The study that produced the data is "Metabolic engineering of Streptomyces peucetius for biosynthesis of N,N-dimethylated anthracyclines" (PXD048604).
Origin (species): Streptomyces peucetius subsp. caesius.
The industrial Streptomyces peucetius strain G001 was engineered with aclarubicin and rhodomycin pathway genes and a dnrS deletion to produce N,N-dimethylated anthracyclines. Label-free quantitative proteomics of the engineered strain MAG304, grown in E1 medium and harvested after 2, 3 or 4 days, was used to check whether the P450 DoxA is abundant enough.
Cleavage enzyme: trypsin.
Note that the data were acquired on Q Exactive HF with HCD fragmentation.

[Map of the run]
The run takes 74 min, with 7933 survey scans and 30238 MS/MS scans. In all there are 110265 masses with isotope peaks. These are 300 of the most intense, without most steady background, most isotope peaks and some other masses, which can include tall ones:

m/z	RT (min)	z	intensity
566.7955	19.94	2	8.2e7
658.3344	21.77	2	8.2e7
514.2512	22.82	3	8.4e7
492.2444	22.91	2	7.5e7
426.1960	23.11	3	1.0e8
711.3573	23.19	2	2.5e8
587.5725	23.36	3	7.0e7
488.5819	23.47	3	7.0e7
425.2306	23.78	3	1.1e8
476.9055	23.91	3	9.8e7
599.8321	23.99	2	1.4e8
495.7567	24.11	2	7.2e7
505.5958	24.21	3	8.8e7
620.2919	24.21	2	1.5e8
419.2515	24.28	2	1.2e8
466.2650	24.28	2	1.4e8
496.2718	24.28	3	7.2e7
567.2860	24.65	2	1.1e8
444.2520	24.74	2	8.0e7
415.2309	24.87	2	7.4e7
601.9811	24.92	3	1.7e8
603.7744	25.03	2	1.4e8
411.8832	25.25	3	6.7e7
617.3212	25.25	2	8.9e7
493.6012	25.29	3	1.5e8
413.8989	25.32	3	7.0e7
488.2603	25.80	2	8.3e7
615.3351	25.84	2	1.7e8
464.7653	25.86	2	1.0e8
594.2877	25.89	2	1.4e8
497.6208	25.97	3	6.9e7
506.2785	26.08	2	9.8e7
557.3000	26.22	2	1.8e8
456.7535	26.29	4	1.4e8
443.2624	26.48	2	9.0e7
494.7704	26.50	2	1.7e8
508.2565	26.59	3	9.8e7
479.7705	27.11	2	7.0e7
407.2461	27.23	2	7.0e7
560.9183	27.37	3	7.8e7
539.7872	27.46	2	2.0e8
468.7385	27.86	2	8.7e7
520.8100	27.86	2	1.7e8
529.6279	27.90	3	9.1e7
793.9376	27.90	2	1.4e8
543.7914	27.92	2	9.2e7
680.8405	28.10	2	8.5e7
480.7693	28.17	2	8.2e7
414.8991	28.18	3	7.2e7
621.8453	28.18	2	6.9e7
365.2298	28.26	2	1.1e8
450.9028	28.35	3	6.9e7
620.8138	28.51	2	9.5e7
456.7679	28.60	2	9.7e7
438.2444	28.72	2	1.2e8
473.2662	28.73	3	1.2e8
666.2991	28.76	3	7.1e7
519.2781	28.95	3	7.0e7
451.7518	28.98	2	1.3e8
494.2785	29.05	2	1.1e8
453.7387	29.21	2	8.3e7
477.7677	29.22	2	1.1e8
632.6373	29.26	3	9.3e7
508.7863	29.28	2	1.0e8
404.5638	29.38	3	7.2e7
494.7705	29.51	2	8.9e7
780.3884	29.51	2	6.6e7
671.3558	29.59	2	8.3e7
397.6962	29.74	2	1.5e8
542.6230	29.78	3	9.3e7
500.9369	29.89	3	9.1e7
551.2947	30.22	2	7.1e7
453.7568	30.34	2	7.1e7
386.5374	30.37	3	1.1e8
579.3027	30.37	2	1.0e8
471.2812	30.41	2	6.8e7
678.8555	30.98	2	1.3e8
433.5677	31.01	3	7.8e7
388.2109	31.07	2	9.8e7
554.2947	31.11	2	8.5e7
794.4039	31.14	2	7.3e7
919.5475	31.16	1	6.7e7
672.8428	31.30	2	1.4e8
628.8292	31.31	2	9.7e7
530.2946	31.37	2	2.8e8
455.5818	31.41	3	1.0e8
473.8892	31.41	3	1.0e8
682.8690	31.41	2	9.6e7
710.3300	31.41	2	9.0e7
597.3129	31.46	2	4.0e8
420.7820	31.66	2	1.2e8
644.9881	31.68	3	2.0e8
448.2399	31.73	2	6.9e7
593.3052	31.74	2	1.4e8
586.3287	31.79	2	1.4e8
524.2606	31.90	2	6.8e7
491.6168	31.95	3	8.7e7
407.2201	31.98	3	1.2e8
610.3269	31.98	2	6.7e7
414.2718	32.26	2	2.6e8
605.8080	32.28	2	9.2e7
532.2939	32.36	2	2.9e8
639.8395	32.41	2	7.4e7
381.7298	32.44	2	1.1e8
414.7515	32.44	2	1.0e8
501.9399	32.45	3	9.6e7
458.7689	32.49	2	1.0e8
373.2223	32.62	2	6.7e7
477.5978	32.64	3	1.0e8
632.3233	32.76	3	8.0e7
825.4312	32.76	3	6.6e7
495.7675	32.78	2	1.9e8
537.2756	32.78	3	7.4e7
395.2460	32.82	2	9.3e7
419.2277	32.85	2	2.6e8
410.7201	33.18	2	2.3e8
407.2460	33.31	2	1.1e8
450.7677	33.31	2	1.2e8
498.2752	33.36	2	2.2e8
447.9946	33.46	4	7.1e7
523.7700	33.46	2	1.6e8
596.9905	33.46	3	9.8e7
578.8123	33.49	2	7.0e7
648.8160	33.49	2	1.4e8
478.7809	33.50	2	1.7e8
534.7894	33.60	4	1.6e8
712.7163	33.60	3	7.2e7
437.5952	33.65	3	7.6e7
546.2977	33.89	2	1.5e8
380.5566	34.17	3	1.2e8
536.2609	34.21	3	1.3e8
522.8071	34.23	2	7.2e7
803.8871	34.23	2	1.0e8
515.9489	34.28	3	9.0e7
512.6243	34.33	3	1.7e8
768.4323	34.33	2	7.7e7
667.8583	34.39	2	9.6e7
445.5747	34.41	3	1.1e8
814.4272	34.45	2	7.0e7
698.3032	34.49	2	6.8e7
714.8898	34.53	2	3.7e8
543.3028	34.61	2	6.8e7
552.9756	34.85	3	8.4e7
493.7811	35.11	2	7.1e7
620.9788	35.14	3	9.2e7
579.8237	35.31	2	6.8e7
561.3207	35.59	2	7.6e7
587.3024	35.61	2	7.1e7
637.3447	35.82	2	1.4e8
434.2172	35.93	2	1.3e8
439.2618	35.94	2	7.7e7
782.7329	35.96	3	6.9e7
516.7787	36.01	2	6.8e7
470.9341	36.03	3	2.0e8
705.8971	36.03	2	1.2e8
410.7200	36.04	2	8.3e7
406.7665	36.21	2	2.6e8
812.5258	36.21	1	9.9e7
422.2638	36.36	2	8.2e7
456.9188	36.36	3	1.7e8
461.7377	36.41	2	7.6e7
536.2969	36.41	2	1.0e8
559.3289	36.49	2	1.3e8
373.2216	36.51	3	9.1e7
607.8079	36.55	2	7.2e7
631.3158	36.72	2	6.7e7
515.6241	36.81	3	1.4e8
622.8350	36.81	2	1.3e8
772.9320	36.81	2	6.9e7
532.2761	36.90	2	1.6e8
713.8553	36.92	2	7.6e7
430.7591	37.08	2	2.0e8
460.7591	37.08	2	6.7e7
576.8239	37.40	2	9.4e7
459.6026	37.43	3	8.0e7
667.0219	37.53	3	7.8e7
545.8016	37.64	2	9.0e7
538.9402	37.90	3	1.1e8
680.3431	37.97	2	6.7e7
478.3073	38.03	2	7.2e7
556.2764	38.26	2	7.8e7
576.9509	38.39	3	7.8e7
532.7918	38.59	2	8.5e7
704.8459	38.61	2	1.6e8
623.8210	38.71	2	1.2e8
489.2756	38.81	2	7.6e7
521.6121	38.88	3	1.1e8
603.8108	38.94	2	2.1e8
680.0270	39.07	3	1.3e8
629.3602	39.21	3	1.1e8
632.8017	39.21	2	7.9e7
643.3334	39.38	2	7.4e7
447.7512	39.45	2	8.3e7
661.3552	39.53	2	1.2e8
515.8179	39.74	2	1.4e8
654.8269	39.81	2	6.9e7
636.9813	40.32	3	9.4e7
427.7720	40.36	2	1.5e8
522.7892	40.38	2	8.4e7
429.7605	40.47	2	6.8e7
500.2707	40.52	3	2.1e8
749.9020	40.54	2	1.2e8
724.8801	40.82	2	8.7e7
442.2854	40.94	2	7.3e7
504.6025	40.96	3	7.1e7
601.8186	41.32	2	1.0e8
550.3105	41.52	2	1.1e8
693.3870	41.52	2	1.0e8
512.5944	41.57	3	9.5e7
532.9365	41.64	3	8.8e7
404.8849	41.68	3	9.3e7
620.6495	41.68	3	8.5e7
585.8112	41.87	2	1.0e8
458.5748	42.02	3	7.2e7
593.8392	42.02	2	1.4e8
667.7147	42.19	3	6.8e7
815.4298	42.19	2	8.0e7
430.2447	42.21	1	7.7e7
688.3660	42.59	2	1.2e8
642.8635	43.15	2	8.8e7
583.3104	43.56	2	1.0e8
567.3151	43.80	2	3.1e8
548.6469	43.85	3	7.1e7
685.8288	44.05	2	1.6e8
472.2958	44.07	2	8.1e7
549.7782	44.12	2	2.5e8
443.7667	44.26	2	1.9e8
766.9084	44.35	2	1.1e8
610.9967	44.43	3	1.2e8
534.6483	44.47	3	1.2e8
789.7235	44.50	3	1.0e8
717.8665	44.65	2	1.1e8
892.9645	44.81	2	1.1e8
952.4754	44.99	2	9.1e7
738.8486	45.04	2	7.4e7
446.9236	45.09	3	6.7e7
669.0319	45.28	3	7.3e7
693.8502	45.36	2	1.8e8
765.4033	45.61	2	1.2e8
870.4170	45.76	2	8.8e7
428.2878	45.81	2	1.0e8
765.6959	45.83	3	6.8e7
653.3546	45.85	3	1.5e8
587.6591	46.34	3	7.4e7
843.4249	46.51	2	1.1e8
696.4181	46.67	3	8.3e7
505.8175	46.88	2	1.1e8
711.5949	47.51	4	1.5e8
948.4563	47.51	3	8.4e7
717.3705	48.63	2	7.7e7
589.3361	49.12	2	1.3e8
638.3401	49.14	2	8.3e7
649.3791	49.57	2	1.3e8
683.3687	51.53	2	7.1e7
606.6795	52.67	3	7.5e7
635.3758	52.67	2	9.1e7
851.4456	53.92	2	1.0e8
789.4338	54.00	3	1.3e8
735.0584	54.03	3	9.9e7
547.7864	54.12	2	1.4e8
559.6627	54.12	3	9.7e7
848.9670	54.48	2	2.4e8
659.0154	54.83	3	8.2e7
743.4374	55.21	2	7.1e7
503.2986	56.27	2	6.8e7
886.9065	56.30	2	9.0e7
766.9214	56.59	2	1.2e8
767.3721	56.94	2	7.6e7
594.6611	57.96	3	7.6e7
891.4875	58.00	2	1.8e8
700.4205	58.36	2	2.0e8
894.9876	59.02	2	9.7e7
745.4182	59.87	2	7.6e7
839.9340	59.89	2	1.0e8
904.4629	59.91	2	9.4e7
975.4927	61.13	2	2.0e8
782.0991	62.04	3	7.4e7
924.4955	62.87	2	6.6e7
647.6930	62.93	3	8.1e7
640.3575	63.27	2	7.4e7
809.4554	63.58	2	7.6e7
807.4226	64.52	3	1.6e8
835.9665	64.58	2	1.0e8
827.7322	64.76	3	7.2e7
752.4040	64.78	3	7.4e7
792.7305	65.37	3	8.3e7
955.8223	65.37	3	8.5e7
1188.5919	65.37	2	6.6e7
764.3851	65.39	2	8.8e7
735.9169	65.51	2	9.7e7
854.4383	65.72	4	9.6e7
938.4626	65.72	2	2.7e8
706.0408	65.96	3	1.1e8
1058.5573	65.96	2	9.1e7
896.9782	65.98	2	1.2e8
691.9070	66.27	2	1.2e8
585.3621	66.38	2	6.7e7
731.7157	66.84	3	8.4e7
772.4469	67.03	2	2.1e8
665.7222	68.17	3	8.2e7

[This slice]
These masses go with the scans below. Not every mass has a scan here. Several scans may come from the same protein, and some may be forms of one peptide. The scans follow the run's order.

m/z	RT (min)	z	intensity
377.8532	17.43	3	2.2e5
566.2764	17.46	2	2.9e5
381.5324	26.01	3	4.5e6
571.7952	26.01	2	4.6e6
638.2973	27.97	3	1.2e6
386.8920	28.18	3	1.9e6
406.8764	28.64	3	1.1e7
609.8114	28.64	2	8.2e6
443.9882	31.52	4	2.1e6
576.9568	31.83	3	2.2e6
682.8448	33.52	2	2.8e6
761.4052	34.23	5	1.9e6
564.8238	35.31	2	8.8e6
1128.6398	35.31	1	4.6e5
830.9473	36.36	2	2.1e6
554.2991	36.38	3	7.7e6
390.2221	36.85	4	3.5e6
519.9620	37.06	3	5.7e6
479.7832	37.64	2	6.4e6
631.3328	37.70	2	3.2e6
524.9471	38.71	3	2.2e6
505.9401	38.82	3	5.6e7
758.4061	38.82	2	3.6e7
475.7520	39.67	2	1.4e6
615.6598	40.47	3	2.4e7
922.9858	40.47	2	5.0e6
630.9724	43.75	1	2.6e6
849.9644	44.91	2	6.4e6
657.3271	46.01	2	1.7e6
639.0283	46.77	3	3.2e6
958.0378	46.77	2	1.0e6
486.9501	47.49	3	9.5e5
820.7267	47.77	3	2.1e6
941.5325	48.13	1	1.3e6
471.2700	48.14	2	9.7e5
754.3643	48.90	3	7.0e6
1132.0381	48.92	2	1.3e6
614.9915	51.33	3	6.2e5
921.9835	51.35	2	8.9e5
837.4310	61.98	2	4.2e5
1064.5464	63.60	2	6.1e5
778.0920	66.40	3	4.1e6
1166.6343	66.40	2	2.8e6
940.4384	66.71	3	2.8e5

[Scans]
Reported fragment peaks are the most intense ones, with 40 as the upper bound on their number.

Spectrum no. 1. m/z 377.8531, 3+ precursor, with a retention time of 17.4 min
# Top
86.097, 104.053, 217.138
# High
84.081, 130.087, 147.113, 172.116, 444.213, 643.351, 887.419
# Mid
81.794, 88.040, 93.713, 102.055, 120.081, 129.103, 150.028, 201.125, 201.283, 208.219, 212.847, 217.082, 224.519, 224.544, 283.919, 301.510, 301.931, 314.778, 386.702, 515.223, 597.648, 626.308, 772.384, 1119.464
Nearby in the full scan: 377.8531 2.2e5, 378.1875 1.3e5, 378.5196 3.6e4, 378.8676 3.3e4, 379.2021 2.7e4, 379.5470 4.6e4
Peak labels: 147.113 y1; 643.351 y5; 386.702 y6(2+); 887.419 y7; 444.213 y7(2+); 129.103 y1-H2O; 130.087 y1-NH3; 217.138 a2; 515.223 int DENR; 84.081 immonium K-NH3; 86.097 immonium L/I; 88.040 immonium D; 102.055 immonium E; 104.053 immonium M
Call: MIDENRPEK
Confidence: 98%

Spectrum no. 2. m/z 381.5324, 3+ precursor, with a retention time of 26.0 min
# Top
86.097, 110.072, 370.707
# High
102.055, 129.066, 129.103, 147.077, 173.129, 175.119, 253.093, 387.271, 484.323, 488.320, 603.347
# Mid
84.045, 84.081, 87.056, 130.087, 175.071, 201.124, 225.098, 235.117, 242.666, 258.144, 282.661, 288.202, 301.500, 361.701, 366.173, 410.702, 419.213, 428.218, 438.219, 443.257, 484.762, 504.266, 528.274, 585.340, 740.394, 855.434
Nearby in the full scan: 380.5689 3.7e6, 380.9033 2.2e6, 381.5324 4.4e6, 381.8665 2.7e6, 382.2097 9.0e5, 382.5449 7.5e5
Peak labels: 175.119 y1; 288.202 y2; 387.271 y3; 488.320 y4; 603.347 y5; 370.707 y6(2+); 855.434 y7; 428.218 y7(2+); 484.762 y8(2+); 528.274 y9(2+); 175.071 b2; 585.340 y5-H2O; 361.701 y6-H2O(2+); 419.213 y7-H2O(2+); 147.077 a2; 173.129 int SL-CO; 201.124 int SL; 225.098 int DH-CO; 253.093 int DH; 86.097 immonium L/I; 110.072 immonium H
Call: SSLDHDTVLR
Confidence: 99%
From: DUF397 domain-containing protein (OGH68_27030, A0ABY6ID12)

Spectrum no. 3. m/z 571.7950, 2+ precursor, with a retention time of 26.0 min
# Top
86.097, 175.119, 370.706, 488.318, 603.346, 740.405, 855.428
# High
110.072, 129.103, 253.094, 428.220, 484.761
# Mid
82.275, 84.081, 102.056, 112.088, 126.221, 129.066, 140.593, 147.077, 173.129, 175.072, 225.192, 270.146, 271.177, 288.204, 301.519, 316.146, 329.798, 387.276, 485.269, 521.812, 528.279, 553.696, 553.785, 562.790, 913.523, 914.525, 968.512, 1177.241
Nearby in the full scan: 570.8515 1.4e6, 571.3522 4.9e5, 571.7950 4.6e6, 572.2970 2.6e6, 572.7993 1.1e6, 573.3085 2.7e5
The same neutral mass as scan 2, in a different charge state and at about the same time. The peaks in common include that scan's y3, y4, y5, y6(2+), y7, y7(2+), y8(2+) and y9(2+).
Peak labels: 175.119 y1; 288.204 y2; 387.276 y3; 488.318 y4; 603.346 y5; 740.405 y6; 370.706 y6(2+); 855.428 y7; 428.220 y7(2+); 968.512 y8; 484.761 y8(2+); 528.279 y9(2+); 175.072 b2; 271.177 y2-NH3; 270.146 b3-H2O; 147.077 a2; 562.790 precursor-H2O(2+); 253.094 int DH; 86.097 immonium L/I; 110.072 immonium H; 112.088 immonium R-NH3
Call: SSLDHDTVLR
Confidence: 99%
From: DUF397 domain-containing protein (OGH68_27030, A0ABY6ID12)

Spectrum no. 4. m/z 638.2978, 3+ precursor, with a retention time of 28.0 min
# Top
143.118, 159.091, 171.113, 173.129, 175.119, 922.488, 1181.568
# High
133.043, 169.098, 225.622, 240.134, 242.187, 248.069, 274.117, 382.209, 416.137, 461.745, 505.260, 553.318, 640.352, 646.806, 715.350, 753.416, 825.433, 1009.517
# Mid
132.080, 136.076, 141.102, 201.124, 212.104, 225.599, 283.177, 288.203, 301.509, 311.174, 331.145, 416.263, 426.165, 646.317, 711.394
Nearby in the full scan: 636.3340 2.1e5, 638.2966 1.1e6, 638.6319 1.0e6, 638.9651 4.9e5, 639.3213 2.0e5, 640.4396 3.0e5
Peak labels: 175.119 y1; 288.203 y2; 416.263 y3; 553.318 y4; 640.352 y5; 711.394 y6; 825.433 y7; 922.488 y8; 461.745 y8(2+); 1009.517 y9; 505.260 y9(2+); 1181.568 y11; 171.113 b2; 331.145 b3; 646.317 y12-H2O(2+); 646.806 y12-NH3(2+); 143.118 a2; 212.104 int PN; 248.069 int C(+57.02)S; 274.117 int SW; 133.043 immonium C(cam); 159.091 immonium W
Call: VAC(+57.02)SWQGDSPNASHQLR
Confidence: 99%

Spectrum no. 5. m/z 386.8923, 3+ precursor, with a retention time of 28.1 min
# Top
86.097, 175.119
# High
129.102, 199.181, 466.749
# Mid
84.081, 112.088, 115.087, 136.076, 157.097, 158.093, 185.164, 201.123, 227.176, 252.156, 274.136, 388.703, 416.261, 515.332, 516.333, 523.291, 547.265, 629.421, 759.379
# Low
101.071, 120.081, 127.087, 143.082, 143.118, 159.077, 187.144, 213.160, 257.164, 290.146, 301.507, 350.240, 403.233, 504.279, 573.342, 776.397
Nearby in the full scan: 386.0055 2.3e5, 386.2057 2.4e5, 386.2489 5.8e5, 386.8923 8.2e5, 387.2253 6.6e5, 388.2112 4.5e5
Peak labels: 175.119 y1; 252.156 y4(2+); 776.397 y7; 388.703 y7(2+); 466.749 y9(2+); 523.291 y10(2+); 227.176 b2; 158.093 y1-NH3; 759.379 y7-NH3; 199.181 a2; 129.102 int GV-CO; 157.097 int GV; 159.077 int SA; 86.097 immonium L/I; 112.088 immonium R-NH3
Call: LLGVSADTARR
Confidence: 99%
From: Helix-turn-helix transcriptional regulator (OGH68_29900, A0ABY6IE29)

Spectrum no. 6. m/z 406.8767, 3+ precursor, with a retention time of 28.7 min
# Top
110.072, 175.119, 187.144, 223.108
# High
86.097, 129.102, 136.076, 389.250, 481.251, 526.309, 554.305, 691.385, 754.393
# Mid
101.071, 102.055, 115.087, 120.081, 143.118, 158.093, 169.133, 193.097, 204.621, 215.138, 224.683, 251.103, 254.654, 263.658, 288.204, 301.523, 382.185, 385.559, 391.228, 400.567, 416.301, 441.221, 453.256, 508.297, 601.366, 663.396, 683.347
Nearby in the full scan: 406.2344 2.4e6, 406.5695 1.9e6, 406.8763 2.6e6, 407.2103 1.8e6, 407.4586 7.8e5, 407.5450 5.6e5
Peak labels: 175.119 y1; 441.221 y3; 554.305 y4; 683.347 y5; 215.138 b2; 158.093 y1-NH3; 187.144 a2; 223.108 int SY-CO; 251.103 int SY; 86.097 immonium L/I; 102.055 immonium E; 110.072 immonium H; 136.076 immonium Y
Call: TLSYAELHER
Confidence: 99%

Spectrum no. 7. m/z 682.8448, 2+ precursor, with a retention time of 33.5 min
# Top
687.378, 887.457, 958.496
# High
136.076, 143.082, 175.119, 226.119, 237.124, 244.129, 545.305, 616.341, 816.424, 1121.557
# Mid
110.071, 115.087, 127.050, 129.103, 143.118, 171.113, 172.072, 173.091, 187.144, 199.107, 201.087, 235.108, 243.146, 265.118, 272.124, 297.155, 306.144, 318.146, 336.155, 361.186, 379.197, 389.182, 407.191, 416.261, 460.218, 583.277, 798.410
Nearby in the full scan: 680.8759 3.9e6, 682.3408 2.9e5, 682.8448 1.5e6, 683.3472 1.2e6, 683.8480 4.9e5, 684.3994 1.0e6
Peak labels: 175.119 y1; 416.261 y3; 545.305 y4; 616.341 y5; 687.378 y6; 816.424 y7; 887.457 y8; 958.496 y9; 1121.557 y10; 143.082 b2; 244.129 b3; 407.191 b4; 798.410 y7-H2O; 226.119 b3-H2O; 389.182 b4-H2O; 460.218 b5-H2O; 115.087 a2; 379.197 a4; 173.091 int AT; 201.087 int AE; 235.108 int YA; 237.124 int TY-CO; 265.118 int TY; 272.124 int AAE; 306.144 int YAA; 318.146 int ATY-H2O; 336.155 int ATY; 136.076 immonium Y
Call: AATYAAEAAELQR
Confidence: 99%

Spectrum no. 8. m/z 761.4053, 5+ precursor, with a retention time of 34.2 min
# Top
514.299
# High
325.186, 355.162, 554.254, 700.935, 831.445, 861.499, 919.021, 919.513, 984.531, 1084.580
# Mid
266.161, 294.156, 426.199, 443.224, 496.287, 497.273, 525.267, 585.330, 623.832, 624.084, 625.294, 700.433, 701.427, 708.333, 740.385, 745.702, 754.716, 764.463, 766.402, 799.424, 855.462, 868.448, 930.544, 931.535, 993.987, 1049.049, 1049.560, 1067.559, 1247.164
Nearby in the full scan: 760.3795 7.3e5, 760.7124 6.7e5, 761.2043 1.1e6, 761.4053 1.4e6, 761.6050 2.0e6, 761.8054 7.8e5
Peak labels: 700.433 y13(2+); 764.463 y15(2+); 861.499 y17(2+); 919.021 y18(2+); 984.531 y19(2+); 1049.049 y20(2+); 1084.580 y21(2+); 831.445 y24(3+); 514.299 b5; 740.385 b7; 868.448 b8; 1067.559 b10; 496.287 b5-H2O; 497.273 b5-NH3; 525.267 b10-H2O(2+); 325.186 int PVQ; 355.162 int PEQ; 426.199 int PEQA; 554.254 int PEQAQ; 625.294 int PEQAQA; 700.935 y13(2+) 13C; 1049.560 y20(2+) 13C
Call: KQTGVPEQAQATAPVQAEMN(+0.98)GHGAPTAPRPLAKPPVR picked at isotope +1
Confidence: 90%

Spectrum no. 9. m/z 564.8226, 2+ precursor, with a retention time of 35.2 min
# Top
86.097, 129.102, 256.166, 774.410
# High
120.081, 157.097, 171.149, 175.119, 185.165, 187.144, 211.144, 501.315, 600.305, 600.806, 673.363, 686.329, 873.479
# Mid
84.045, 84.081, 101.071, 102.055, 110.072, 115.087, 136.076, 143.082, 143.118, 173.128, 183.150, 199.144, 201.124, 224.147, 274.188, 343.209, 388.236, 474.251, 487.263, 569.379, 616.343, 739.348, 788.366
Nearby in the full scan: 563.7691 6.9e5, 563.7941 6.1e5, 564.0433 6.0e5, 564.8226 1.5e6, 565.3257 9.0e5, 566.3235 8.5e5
Peak labels: 175.119 y1; 501.315 y5; 616.343 y6; 673.363 y7; 774.410 y8; 873.479 y9; 157.097 b2; 256.166 b3; 129.102 a2; 115.087 int AA-CO; 143.082 int AA; 171.149 int VV-CO; 173.128 int VT-CO; 199.144 int VV; 201.124 int VT; 86.097 immonium L/I
Call: GVVVTGDLAAAR
Confidence: 99%

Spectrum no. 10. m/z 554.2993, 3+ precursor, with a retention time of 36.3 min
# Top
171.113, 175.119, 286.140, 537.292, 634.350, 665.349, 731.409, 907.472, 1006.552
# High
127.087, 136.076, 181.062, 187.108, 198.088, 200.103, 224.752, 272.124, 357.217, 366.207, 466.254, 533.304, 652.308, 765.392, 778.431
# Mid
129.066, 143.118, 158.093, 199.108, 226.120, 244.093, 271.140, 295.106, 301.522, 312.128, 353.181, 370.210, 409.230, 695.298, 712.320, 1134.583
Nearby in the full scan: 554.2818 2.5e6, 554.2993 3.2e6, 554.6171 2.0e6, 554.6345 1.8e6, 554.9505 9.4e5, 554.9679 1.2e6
Peak labels: 175.119 y1; 409.230 y3; 466.254 y4; 537.292 y5; 665.349 y6; 778.431 y7; 907.472 y8; 1006.552 y9; 1134.583 y10; 171.113 b2; 286.140 b3; 158.093 y1-NH3; 765.392 y15-H2O(2+); 143.118 a2; 129.066 int AG; 200.103 int AQ; 226.120 int AGP; 271.140 int AAQ; 272.124 int GDV; 370.210 int VAAQ
Call: LGDVAAQVEIQAGPHR
Confidence: 70%
Close rivals: LGDVAAQVELQAGPHR 30%
These differ only by I and L, which have the same mass.
From: Helix-turn-helix transcriptional regulator (OGH68_29900, A0ABY6IE29)

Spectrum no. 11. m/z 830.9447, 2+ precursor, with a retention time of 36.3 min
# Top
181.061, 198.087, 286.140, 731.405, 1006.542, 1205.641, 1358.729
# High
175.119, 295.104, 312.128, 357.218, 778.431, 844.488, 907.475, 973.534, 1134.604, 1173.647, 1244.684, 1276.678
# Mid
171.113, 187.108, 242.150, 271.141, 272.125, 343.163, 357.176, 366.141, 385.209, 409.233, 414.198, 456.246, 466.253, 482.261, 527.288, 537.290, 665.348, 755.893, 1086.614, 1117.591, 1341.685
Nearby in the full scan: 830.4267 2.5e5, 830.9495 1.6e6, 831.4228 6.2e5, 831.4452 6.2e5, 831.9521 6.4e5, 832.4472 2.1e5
Peak labels: 175.119 y1; 409.233 y3; 466.253 y4; 537.290 y5; 665.348 y6; 778.431 y7; 907.475 y8; 1006.542 y9; 1134.604 y10; 1205.641 y11; 1276.678 y12; 171.113 b2; 286.140 b3; 385.209 b4; 456.246 b5; 527.288 b6; 1358.729 y13-NH3; 242.150 int IQ; 271.141 int AAQ; 272.125 int GDV; 343.163 int GDVA; 357.176 int QVE
Call: LGDVAAQVEIQAGPHR
Confidence: 70%
Close rivals: LGDVAAQVELQAGPHR 30%
These differ only by I and L, which have the same mass.
From: Helix-turn-helix transcriptional regulator (OGH68_29900, A0ABY6IE29)

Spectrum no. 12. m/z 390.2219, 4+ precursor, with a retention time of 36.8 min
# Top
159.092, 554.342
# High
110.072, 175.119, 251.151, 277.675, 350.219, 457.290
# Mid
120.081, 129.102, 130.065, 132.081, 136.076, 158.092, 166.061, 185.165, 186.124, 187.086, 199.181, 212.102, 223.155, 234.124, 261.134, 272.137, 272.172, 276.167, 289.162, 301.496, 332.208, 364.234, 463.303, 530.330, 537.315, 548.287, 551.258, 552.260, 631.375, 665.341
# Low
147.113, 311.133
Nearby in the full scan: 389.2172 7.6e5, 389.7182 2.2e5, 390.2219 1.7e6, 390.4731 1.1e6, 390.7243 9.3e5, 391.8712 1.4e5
Peak labels: 175.119 y1; 272.172 y2; 457.290 y4; 554.342 y5; 277.675 y5(2+); 548.287 y10(2+); 350.219 b3; 463.303 b4; 158.092 y1-NH3; 537.315 y5-NH3; 332.208 b3-H2O; 185.165 a2; 186.124 int GK; 212.102 int PN; 223.155 int IH-CO; 251.151 int IH; 364.234 int IHI; 110.072 immonium H; 159.092 immonium W
Call: VIHIPNSGWPGKPR
Confidence: 90%
From: Glycosyltransferase (OGH68_11745, A0ABY6I7Y7)

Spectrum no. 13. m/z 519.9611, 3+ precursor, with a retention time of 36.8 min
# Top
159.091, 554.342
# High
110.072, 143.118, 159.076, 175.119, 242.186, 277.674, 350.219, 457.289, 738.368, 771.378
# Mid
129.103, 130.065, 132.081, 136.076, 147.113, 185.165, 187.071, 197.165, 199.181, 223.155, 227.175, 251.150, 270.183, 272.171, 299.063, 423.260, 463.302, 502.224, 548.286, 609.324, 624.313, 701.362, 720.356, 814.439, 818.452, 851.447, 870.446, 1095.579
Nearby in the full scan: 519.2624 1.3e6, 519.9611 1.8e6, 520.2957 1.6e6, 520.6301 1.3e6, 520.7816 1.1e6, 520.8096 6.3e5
The same neutral mass as scan 12, in a different charge state and at about the same time. The peaks in common include that scan's b3, b4, y1, y2, y4, y5, y5(2+) and y10(2+).
Peak labels: 175.119 y1; 272.171 y2; 457.289 y4; 554.342 y5; 277.674 y5(2+); 1095.579 y10; 548.286 y10(2+); 350.219 b3; 463.302 b4; 818.452 b8; 185.165 a2; 223.155 int IH-CO; 251.150 int IH; 110.072 immonium H; 159.091 immonium W
Call: VIHIPNSGWPGKPR
Confidence: 99%
From: Glycosyltransferase (OGH68_11745, A0ABY6I7Y7)

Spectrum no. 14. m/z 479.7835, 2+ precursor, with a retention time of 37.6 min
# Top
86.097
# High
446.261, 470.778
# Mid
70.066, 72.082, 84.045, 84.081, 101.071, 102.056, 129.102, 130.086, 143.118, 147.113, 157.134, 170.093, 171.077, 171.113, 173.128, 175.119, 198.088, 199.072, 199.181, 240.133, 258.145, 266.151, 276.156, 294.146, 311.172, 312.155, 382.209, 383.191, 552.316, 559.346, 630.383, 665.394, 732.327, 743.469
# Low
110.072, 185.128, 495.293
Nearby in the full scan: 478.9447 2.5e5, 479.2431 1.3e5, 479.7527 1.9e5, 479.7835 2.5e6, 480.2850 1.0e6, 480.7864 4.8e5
Peak labels: 147.113 y1; 276.156 y2; 446.261 y4; 559.346 y5; 630.383 y6; 743.469 y7; 129.102 y1-H2O; 130.086 y1-NH3; 258.145 y2-H2O; 198.088 b2-H2O; 199.072 b2-NH3; 311.172 b3-H2O; 312.155 b3-NH3; 382.209 b4-H2O; 383.191 b4-NH3; 495.293 b5-H2O; 552.316 b6-H2O; 665.394 b7-H2O; 101.071 a1; 470.778 precursor-H2O(2+); 143.118 int LG-CO; 157.134 int LA-CO; 171.113 int LG; 185.128 int LA; 84.045 immonium E-H2O; 84.081 immonium K-NH3; 86.097 immonium L/I; 102.056 immonium E
Call: QSLALGLEK
Confidence: 99%

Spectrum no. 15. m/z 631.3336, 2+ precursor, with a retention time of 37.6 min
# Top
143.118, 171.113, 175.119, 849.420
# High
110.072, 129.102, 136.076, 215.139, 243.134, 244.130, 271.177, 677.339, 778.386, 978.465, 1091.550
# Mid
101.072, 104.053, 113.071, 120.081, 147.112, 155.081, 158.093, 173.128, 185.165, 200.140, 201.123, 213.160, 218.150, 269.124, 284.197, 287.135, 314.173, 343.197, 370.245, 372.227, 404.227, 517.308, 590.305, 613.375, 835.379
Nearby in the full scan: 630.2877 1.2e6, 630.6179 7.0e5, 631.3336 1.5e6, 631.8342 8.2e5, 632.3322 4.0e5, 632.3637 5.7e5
Peak labels: 175.119 y1; 404.227 y3; 590.305 y4; 677.339 y5; 778.386 y6; 849.420 y7; 978.465 y8; 1091.550 y9; 171.113 b2; 284.197 b3; 158.093 y1-NH3; 143.118 a2; 185.165 int VL-CO; 213.160 int VL; 215.139 int LE-CO; 243.134 int LE; 314.173 int LEA; 101.072 immonium Q
Call: AVLEATSWQTR
Confidence: 99%

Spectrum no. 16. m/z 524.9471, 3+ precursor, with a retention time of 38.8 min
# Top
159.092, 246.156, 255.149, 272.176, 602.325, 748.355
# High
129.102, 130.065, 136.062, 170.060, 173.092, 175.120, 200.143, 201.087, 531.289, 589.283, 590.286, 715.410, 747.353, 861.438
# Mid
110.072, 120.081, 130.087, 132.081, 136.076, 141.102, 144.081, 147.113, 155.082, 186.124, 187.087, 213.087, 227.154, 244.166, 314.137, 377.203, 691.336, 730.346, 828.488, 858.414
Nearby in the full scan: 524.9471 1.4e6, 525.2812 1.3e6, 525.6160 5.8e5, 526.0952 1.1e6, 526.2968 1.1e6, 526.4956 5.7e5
Peak labels: 175.120 y1; 246.156 y2; 531.289 y5; 602.325 y6; 715.410 y7; 828.488 y8; 201.087 b2; 858.414 b7; 173.092 a2
Call: AEETEK(+57.02)LIAGIDAR
Confidence: 45%
Close rivals: AEE(+57.02)TEKLIAGIDAR 10%; AEETE(+57.02)KLIAGIDAR 10%; (+57.02)-AEETEKLIAGIDAR 5%; another sequence or form 30%
The fragments leave the site open.

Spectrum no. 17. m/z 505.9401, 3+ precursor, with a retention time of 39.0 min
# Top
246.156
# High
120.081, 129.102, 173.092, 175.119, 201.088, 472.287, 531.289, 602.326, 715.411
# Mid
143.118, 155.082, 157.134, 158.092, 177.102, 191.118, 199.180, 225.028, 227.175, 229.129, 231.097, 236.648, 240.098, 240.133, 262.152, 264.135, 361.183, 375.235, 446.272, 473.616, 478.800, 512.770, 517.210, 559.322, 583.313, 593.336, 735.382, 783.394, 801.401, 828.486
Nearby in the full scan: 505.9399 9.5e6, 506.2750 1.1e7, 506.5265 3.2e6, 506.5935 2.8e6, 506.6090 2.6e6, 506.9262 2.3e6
Peak labels: 175.119 y1; 246.156 y2; 361.183 y3; 531.289 y5; 602.326 y6; 715.411 y7; 478.800 y9(2+); 201.088 b2; 801.401 b7; 158.092 y1-NH3; 229.129 y2-NH3; 783.394 b7-H2O; 512.770 b10-H2O(2+); 173.092 a2; 199.180 int LI-CO; 227.175 int LI; 231.097 int ET
Call: AEETEKLIAGIDAR
Confidence: 99%

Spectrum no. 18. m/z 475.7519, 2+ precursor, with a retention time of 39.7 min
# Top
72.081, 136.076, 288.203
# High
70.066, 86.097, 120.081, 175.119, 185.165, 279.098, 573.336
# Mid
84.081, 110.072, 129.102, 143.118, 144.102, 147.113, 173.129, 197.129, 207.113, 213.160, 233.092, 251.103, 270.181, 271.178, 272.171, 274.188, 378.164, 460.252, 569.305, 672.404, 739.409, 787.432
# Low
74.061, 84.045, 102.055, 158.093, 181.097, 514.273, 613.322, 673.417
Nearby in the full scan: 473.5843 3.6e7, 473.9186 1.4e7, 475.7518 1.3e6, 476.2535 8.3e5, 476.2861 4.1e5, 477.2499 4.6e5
Peak labels: 175.119 y1; 288.203 y2; 460.252 y4; 573.336 y5; 672.404 y6; 787.432 y7; 279.098 b2; 378.164 b3; 158.093 y1-NH3; 271.178 y2-NH3; 251.103 a2; 185.165 int VI-CO; 213.160 int VI; 270.181 int VIG; 72.081 immonium V; 86.097 immonium L/I; 136.076 immonium Y
Call: YDVIGDIR
Confidence: 99%

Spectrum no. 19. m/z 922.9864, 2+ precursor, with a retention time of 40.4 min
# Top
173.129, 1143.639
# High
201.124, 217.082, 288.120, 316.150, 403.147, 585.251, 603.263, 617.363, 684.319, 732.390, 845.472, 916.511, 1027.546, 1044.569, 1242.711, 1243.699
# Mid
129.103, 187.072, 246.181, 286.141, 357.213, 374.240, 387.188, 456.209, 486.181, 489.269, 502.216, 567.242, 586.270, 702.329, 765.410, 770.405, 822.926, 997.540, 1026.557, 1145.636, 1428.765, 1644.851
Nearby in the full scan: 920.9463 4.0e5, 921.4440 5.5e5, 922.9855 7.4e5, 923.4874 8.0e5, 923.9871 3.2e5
Peak labels: 246.181 y2; 374.240 y3; 489.269 y4; 617.363 y5; 732.390 y6; 845.472 y7; 916.511 y8; 1044.569 y9; 1143.639 y10; 1242.711 y11; 1428.765 y13; 765.410 y14(2+); 1644.851 y15; 822.926 y15(2+); 201.124 b2; 316.150 b3; 603.263 b6; 702.329 b7; 129.103 y1-H2O; 357.213 y3-NH3; 1026.557 y9-H2O; 1027.546 y9-NH3; 456.209 b5-H2O; 585.251 b6-H2O; 684.319 b7-H2O; 173.129 a2; 187.072 int GE; 217.082 int DT; 286.141 int GEV; 288.120 int TGE; 387.188 int TGEV; 403.147 int DTGE
Call: TVDTGEVVQAIDKDQVK
Confidence: 99%

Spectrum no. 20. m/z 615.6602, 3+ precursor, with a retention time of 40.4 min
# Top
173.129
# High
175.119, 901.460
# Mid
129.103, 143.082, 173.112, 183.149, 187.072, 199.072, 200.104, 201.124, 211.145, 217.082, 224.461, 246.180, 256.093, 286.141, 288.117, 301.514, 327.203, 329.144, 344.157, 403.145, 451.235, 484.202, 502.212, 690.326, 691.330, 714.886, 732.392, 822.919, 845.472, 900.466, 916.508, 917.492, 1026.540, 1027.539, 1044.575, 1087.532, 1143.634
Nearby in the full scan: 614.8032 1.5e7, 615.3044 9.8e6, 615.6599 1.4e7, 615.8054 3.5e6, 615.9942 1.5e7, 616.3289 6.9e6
Same neutral mass as scan 19, at another charge and at about the same time. Recurring here: scan 19's b2, y2, y6, y7, y8, y9, y10 and y15(2+).
Peak labels: 246.180 y2; 732.392 y6; 845.472 y7; 916.508 y8; 1044.575 y9; 1143.634 y10; 714.886 y13(2+); 822.919 y15(2+); 201.124 b2; 129.103 y1-H2O; 1027.539 y9-NH3; 173.129 a2; 286.141 int GEV; 288.117 int TGE; 327.203 int VVQ; 403.145 int DTGE
Call: TVDTGEVVQAIDKDQVK
Confidence: 99%

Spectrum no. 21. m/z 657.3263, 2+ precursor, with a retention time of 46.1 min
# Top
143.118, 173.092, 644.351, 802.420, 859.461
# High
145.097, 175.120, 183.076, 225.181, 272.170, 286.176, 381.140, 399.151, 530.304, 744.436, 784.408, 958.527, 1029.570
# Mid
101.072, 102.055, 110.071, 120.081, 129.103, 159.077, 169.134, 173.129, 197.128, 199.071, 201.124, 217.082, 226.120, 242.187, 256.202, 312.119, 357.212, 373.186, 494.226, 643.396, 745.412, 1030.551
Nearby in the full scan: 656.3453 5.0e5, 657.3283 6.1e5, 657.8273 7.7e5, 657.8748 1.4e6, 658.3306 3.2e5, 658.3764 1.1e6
Peak labels: 175.120 y1; 272.170 y2; 644.351 y5; 802.420 y7; 183.076 b2; 312.119 b3; 399.151 b4; 784.408 y7-H2O; 381.140 b4-H2O; 494.226 b5-H2O; 373.186 int PFQ; 101.072 immonium Q; 102.055 immonium E; 120.081 immonium F
Call: (-17.03)-QAESLGTPFQPR
Confidence: 90%
Probably mixed in: TALAVDTIINQR (2+, m/z 657.87): 173.092 b2; 286.176 b3; 357.212 b4; 530.304 y4; 744.436 y6; 859.461 y7; 958.527 y8; 1029.570 y9

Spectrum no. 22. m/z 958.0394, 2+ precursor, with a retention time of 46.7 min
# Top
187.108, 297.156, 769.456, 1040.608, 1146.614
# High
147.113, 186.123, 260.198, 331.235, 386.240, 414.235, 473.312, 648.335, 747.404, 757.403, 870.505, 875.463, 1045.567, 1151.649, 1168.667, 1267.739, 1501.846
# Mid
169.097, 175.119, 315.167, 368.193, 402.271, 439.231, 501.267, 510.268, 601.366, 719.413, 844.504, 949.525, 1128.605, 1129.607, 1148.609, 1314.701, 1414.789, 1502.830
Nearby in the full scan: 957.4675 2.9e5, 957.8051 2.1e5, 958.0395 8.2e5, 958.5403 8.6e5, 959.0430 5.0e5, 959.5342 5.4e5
Peak labels: 147.113 y1; 260.198 y2; 331.235 y3; 402.271 y4; 473.312 y5; 601.366 y6; 769.456 y8; 870.505 y9; 1040.608 y11; 1168.667 y12; 1267.739 y13; 1501.846 y15; 186.123 b2; 315.167 b3; 414.235 b4; 501.267 b5; 648.335 b6; 747.404 b7; 875.463 b8; 1045.567 b10; 1146.614 b11; 1314.701 b13; 757.403 b15(2+); 1151.649 y12-NH3; 169.097 b2-NH3; 297.156 b3-H2O; 1128.605 b11-H2O; 386.240 a4; 719.413 a7; 949.525 precursor-NH3(2+); 187.108 int VS; 368.193 int PAQA; 439.231 int PAQAA; 510.268 int PAQAAA; 1129.607 b11-H2O 13C
Call: KGEVSFVQGLTPAQAAALK
Confidence: 98%

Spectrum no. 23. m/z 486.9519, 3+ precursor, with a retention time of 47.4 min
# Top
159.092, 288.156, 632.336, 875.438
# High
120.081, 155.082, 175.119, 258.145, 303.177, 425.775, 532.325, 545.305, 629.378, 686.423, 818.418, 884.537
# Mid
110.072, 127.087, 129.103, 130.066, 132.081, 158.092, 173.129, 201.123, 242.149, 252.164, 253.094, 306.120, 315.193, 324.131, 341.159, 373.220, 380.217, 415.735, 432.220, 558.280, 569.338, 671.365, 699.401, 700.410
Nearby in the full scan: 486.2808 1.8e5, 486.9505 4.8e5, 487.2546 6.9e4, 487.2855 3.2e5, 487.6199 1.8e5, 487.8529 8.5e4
Peak labels: 175.119 y1; 532.325 y4; 629.378 y5; 315.193 y5(2+); 700.410 y6; 884.537 y8; 288.156 b4(2+); 380.217 b6(2+); 415.735 b7(2+); 158.092 y1-NH3; 558.280 b4-NH3; 671.365 b5-NH3; 120.081 immonium F
Call: RRFDLAAPPLFR
Confidence: 99%

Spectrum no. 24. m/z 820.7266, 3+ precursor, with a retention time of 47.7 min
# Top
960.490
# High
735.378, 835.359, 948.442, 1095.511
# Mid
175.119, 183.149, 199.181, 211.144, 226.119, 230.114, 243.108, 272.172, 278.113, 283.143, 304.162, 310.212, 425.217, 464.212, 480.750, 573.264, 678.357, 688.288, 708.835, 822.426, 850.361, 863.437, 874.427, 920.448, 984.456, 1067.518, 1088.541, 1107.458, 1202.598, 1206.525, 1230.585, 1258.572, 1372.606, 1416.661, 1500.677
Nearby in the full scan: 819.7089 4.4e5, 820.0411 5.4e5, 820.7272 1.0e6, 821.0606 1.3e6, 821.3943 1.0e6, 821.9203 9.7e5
Peak labels: 175.119 y1; 425.217 y3; 678.357 y6; 735.378 y7; 863.437 y8; 960.490 y9; 480.750 y9(2+); 1088.541 y10; 1202.598 y11; 573.264 b5; 688.288 b6; 835.359 b7; 948.442 b8; 1095.511 b9; 1258.572 b10; 1372.606 b11; 1500.677 b12; 920.448 a8; 1067.518 a9; 1230.585 precursor(2+); 226.119 int QP; 243.108 int NQ; 278.113 int YN
Call: VRSDDDFIFYNQPQGPGVSYR
Confidence: 99%

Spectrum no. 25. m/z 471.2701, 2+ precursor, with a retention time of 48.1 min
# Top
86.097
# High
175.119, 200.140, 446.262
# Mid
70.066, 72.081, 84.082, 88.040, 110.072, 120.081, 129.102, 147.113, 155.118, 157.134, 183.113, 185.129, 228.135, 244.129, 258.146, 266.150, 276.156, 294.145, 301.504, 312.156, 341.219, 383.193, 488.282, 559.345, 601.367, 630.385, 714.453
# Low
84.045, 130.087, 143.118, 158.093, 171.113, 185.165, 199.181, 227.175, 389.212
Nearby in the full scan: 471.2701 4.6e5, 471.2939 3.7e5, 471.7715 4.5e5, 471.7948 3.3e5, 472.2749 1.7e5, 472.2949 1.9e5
Compared with scan 14, this peptide measures about 17.03 Da lighter. Shared peaks include scan 14's y1, y2, y4, y5 and y6.
Peak labels: 147.113 y1; 276.156 y2; 446.262 y4; 559.345 y5; 630.385 y6; 312.156 b3; 383.193 b4; 129.102 y1-H2O; 130.087 y1-NH3; 258.146 y2-H2O; 294.145 b3-H2O; 84.045 a1; 143.118 int LG-CO; 157.134 int LA-CO; 171.113 int LG; 185.129 int LA; 84.082 immonium K-NH3; 86.097 immonium L/I
Call: (-17.03)-QSLALGLEK
Confidence: 99%
Probably mixed in: NLLLVVDR (2+, m/z 471.29): 175.119 y1; 228.135 b2; 341.219 b3; 389.212 y3; 488.282 y4; 601.367 y5; 714.453 y6

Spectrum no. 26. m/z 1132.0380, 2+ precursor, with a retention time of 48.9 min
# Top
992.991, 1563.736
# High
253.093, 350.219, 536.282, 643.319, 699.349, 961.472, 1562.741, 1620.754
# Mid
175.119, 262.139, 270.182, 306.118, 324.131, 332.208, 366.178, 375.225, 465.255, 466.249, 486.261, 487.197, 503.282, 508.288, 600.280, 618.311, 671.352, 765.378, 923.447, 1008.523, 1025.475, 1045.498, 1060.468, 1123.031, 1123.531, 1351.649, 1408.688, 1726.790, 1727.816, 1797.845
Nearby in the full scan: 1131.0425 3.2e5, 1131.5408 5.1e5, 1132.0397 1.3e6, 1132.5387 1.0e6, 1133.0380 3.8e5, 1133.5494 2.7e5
Peak labels: 175.119 y1; 643.319 y5; 1045.498 y9; 992.991 y17(2+); 1620.754 b14; 1797.845 y15-NH3; 1123.031 precursor-H2O(2+); 1123.531 precursor-NH3(2+)
Call: YDLGQQRVEELSSDASYFR
Confidence: 60%
Close rivals: another sequence or form 40%

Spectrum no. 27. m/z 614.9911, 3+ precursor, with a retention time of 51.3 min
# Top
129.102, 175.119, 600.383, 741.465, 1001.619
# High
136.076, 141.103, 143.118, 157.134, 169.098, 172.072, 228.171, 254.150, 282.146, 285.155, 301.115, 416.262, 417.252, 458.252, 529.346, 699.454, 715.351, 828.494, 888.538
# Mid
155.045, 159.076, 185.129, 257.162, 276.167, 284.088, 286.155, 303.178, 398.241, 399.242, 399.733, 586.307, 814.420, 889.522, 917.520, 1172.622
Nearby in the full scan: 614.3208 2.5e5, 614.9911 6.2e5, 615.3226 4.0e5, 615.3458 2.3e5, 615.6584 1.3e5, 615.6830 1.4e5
Peak labels: 175.119 y1; 303.178 y2; 416.262 y3; 529.346 y4; 600.383 y5; 699.454 y6; 828.494 y7; 1172.622 y11; 172.072 b2; 301.115 b3; 286.155 y2-NH3; 155.045 b2-NH3; 284.088 b3-NH3
Call: GNEISAVGDATEVALIQR
Confidence: 99%

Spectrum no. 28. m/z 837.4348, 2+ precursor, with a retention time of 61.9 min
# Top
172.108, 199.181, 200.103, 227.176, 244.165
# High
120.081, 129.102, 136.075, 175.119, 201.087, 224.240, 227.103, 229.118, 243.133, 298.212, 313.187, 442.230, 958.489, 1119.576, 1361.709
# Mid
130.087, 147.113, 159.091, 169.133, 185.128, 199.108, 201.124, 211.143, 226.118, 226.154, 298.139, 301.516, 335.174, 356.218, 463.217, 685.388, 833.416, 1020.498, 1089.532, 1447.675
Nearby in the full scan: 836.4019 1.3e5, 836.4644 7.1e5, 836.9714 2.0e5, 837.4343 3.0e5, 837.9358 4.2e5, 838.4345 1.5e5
Peak labels: 147.113 y1; 244.165 y2; 685.388 y7; 958.489 y9; 1089.532 y10; 1447.675 y14; 227.176 b2; 298.212 b3; 129.102 y1-H2O; 130.087 y1-NH3; 226.154 y2-H2O; 199.181 a2
Call: ILAESAMC(+57.02)LAADALPK
Confidence: 90%

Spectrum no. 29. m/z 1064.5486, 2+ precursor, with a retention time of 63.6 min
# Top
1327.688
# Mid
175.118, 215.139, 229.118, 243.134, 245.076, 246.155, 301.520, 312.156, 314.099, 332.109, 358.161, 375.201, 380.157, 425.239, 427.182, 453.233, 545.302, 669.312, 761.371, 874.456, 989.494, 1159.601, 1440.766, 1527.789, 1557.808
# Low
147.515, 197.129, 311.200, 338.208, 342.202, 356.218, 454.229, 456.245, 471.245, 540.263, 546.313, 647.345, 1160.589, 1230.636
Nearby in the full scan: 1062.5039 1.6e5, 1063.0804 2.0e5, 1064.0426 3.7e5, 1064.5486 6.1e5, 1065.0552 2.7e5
Peak labels: 175.118 y1; 246.155 y2; 375.201 y3; 545.302 y5; 761.371 y7; 874.456 y8; 989.494 y9; 1159.601 y11; 1230.636 y12; 1327.688 y13; 1440.766 y14; 1527.789 y15; 243.134 b2; 356.218 b3; 471.245 b4; 338.208 b3-H2O; 453.233 b4-H2O; 669.312 b6-H2O; 215.139 a2; 229.118 int LD; 245.076 int DE; 314.099 int DES-H2O; 332.109 int DES; 342.202 int LLD; 358.161 int LDE; 454.229 int PAGLD
Call: ELLDESLPAGLDITDAVEAR picked at isotope +1
Confidence: 99%
From: TIGR03936 family radical SAM-associated protein (OGH68_11820, A0ABY6I802)

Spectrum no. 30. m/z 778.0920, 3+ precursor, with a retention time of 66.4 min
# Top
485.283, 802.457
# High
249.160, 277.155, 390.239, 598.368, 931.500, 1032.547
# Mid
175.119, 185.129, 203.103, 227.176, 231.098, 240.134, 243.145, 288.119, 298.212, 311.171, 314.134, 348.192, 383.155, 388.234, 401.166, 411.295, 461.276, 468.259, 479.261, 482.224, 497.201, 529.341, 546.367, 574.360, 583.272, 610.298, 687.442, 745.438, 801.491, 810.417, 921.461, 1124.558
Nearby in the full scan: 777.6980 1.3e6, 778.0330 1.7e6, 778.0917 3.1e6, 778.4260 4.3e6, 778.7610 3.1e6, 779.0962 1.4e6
Peak labels: 175.119 y1; 388.234 y4; 485.283 y5; 243.145 y5(2+); 598.368 y6; 745.438 y7; 802.457 y8; 931.500 y9; 1032.547 y10; 277.155 b2; 390.239 b3; 574.360 b5; 687.442 b6; 801.491 b7; 468.259 y5-NH3; 249.160 a2; 546.367 a5; 185.129 int LA; 203.103 int TE-CO; 227.176 int LL; 231.098 int TE; 240.134 int PAA; 288.119 int TEG; 298.212 int LLA; 311.171 int PAAA; 314.134 int PTD; 401.166 int PTDS; 411.295 int LLAL; 461.276 int YLLA
Call: LYLLALNPTDSVTEGFLPAAAR
Confidence: 98%
Probably mixed in: GTYQSSAVSYYWQSIMGGFAK (3+, m/z 777.70): 479.261 y5; 610.298 y6; 810.417 y8; 1124.558 y10

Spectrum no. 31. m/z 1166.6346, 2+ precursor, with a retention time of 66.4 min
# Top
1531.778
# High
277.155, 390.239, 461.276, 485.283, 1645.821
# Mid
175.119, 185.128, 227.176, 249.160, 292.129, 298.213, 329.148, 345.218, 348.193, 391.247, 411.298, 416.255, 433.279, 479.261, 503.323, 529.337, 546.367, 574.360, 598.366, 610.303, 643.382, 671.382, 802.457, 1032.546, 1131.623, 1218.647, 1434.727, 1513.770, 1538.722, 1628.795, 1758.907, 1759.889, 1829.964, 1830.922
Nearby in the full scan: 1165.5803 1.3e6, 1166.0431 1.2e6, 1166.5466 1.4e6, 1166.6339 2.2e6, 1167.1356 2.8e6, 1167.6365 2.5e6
Same neutral mass as scan 30, in a different charge state and at about the same time. Shared peaks include scan 30's b2, b3, b5, y1, y5, y6, y8 and y10.
Peak labels: 175.119 y1; 485.283 y5; 598.366 y6; 802.457 y8; 1032.546 y10; 1131.623 y11; 1218.647 y12; 1434.727 y14; 1531.778 y15; 1645.821 y16; 1758.907 y17; 277.155 b2; 390.239 b3; 503.323 b4; 574.360 b5; 1628.795 y16-NH3; 1513.770 b14-NH3; 249.160 a2; 546.367 a5; 185.128 int LA; 227.176 int LL; 298.213 int LLA; 411.298 int LLAL; 461.276 int YLLA
Call: LYLLALNPTDSVTEGFLPAAAR
Confidence: 99%

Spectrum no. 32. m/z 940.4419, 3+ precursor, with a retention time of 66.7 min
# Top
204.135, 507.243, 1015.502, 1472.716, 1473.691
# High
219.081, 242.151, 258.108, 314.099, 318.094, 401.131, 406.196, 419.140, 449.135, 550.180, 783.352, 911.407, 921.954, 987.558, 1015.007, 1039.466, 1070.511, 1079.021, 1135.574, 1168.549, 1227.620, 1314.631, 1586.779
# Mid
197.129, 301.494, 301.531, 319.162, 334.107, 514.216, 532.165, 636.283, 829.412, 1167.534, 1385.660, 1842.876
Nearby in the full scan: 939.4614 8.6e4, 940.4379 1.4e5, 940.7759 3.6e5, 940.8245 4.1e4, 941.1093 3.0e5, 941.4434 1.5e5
Peak labels: 204.135 y2; 319.162 y3; 406.196 y4; 507.243 y5; 636.283 y6; 783.352 y7; 911.407 y8; 1039.466 y9; 1314.631 y11; 1385.660 y12; 1472.716 y13; 1842.876 y17; 921.954 y17(2+); 1015.007 y19(2+); 1079.021 y20(2+); 1135.574 y21(2+); 829.412 y23(3+); 219.081 b2; 334.107 b3; 449.135 b4; 550.180 b5; 1070.511 y20-NH3(2+); 532.165 b5-H2O; 242.151 int LQ; 258.108 int ADA; 318.094 int SDD; 419.140 int SDDT; 1015.502 y19(2+) 13C
Call: MSDDTLQSVADAISAFKQQFETSDGK
Confidence: 99%

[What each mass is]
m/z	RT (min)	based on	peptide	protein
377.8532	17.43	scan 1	MIDENRPEK	-
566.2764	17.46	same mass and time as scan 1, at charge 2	MIDENRPEK	-
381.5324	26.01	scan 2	SSLDHDTVLR	DUF397 domain-containing protein (A0ABY6ID12)
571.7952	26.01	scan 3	SSLDHDTVLR	DUF397 domain-containing protein (A0ABY6ID12)
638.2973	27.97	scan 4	VAC(+57.02)SWQGDSPNASHQLR	-
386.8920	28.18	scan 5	LLGVSADTARR	Helix-turn-helix transcriptional regulator (A0ABY6IE29)
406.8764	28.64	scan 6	TLSYAELHER	-
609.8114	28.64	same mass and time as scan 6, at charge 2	TLSYAELHER	-
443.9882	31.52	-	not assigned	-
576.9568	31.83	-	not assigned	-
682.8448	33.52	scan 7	AATYAAEAAELQR	-
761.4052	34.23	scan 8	KQTGVPEQAQATAPVQAEMN(+0.98)GHGAPTAPRPLAKPPVR picked at isotope +1	-
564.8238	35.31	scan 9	GVVVTGDLAAAR	-
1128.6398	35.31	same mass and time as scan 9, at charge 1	GVVVTGDLAAAR	-
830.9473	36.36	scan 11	LGDVAAQVEIQAGPHR (I or L uncertain)	Helix-turn-helix transcriptional regulator (A0ABY6IE29)
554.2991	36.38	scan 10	LGDVAAQVEIQAGPHR (I or L uncertain)	Helix-turn-helix transcriptional regulator (A0ABY6IE29)
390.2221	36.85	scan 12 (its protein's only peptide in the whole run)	VIHIPNSGWPGKPR	Glycosyltransferase (A0ABY6I7Y7) (rests on one peptide)
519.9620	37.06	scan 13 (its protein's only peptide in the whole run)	VIHIPNSGWPGKPR	Glycosyltransferase (A0ABY6I7Y7) (rests on one peptide)
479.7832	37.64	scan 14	QSLALGLEK	-
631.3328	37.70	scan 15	AVLEATSWQTR	-
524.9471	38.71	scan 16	AEETEK(+57.02)LIAGIDAR (only a guess)	-
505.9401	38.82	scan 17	AEETEKLIAGIDAR	-
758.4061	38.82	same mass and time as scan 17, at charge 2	AEETEKLIAGIDAR	-
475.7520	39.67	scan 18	YDVIGDIR	-
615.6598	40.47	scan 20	TVDTGEVVQAIDKDQVK	-
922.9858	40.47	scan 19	TVDTGEVVQAIDKDQVK	-
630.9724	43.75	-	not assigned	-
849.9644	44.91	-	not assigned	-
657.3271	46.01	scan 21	(-17.03)-QAESLGTPFQPR	-
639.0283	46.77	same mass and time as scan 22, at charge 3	KGEVSFVQGLTPAQAAALK	-
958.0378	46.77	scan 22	KGEVSFVQGLTPAQAAALK	-
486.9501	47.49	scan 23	RRFDLAAPPLFR	-
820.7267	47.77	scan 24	VRSDDDFIFYNQPQGPGVSYR	-
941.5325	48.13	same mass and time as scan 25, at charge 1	(-17.03)-QSLALGLEK	-
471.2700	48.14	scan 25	(-17.03)-QSLALGLEK	-
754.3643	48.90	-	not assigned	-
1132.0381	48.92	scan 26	YDLGQQRVEELSSDASYFR (uncertain)	-
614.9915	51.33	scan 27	GNEISAVGDATEVALIQR	-
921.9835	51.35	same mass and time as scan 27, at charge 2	GNEISAVGDATEVALIQR	-
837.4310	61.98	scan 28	ILAESAMC(+57.02)LAADALPK	-
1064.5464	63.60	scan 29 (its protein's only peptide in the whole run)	ELLDESLPAGLDITDAVEAR picked at isotope +1	TIGR03936 family radical SAM-associated protein (A0ABY6I802) (rests on one peptide)
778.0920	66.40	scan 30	LYLLALNPTDSVTEGFLPAAAR	-
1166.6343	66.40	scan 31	LYLLALNPTDSVTEGFLPAAAR	-
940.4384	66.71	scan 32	MSDDTLQSVADAISAFKQQFETSDGK	-

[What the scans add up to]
- Scans 5, 10 and 11: 2 peptides of Helix-turn-helix transcriptional regulator (OGH68_29900, A0ABY6IE29). These scans cover residues 12-22 and 83-98 of its 133 residues.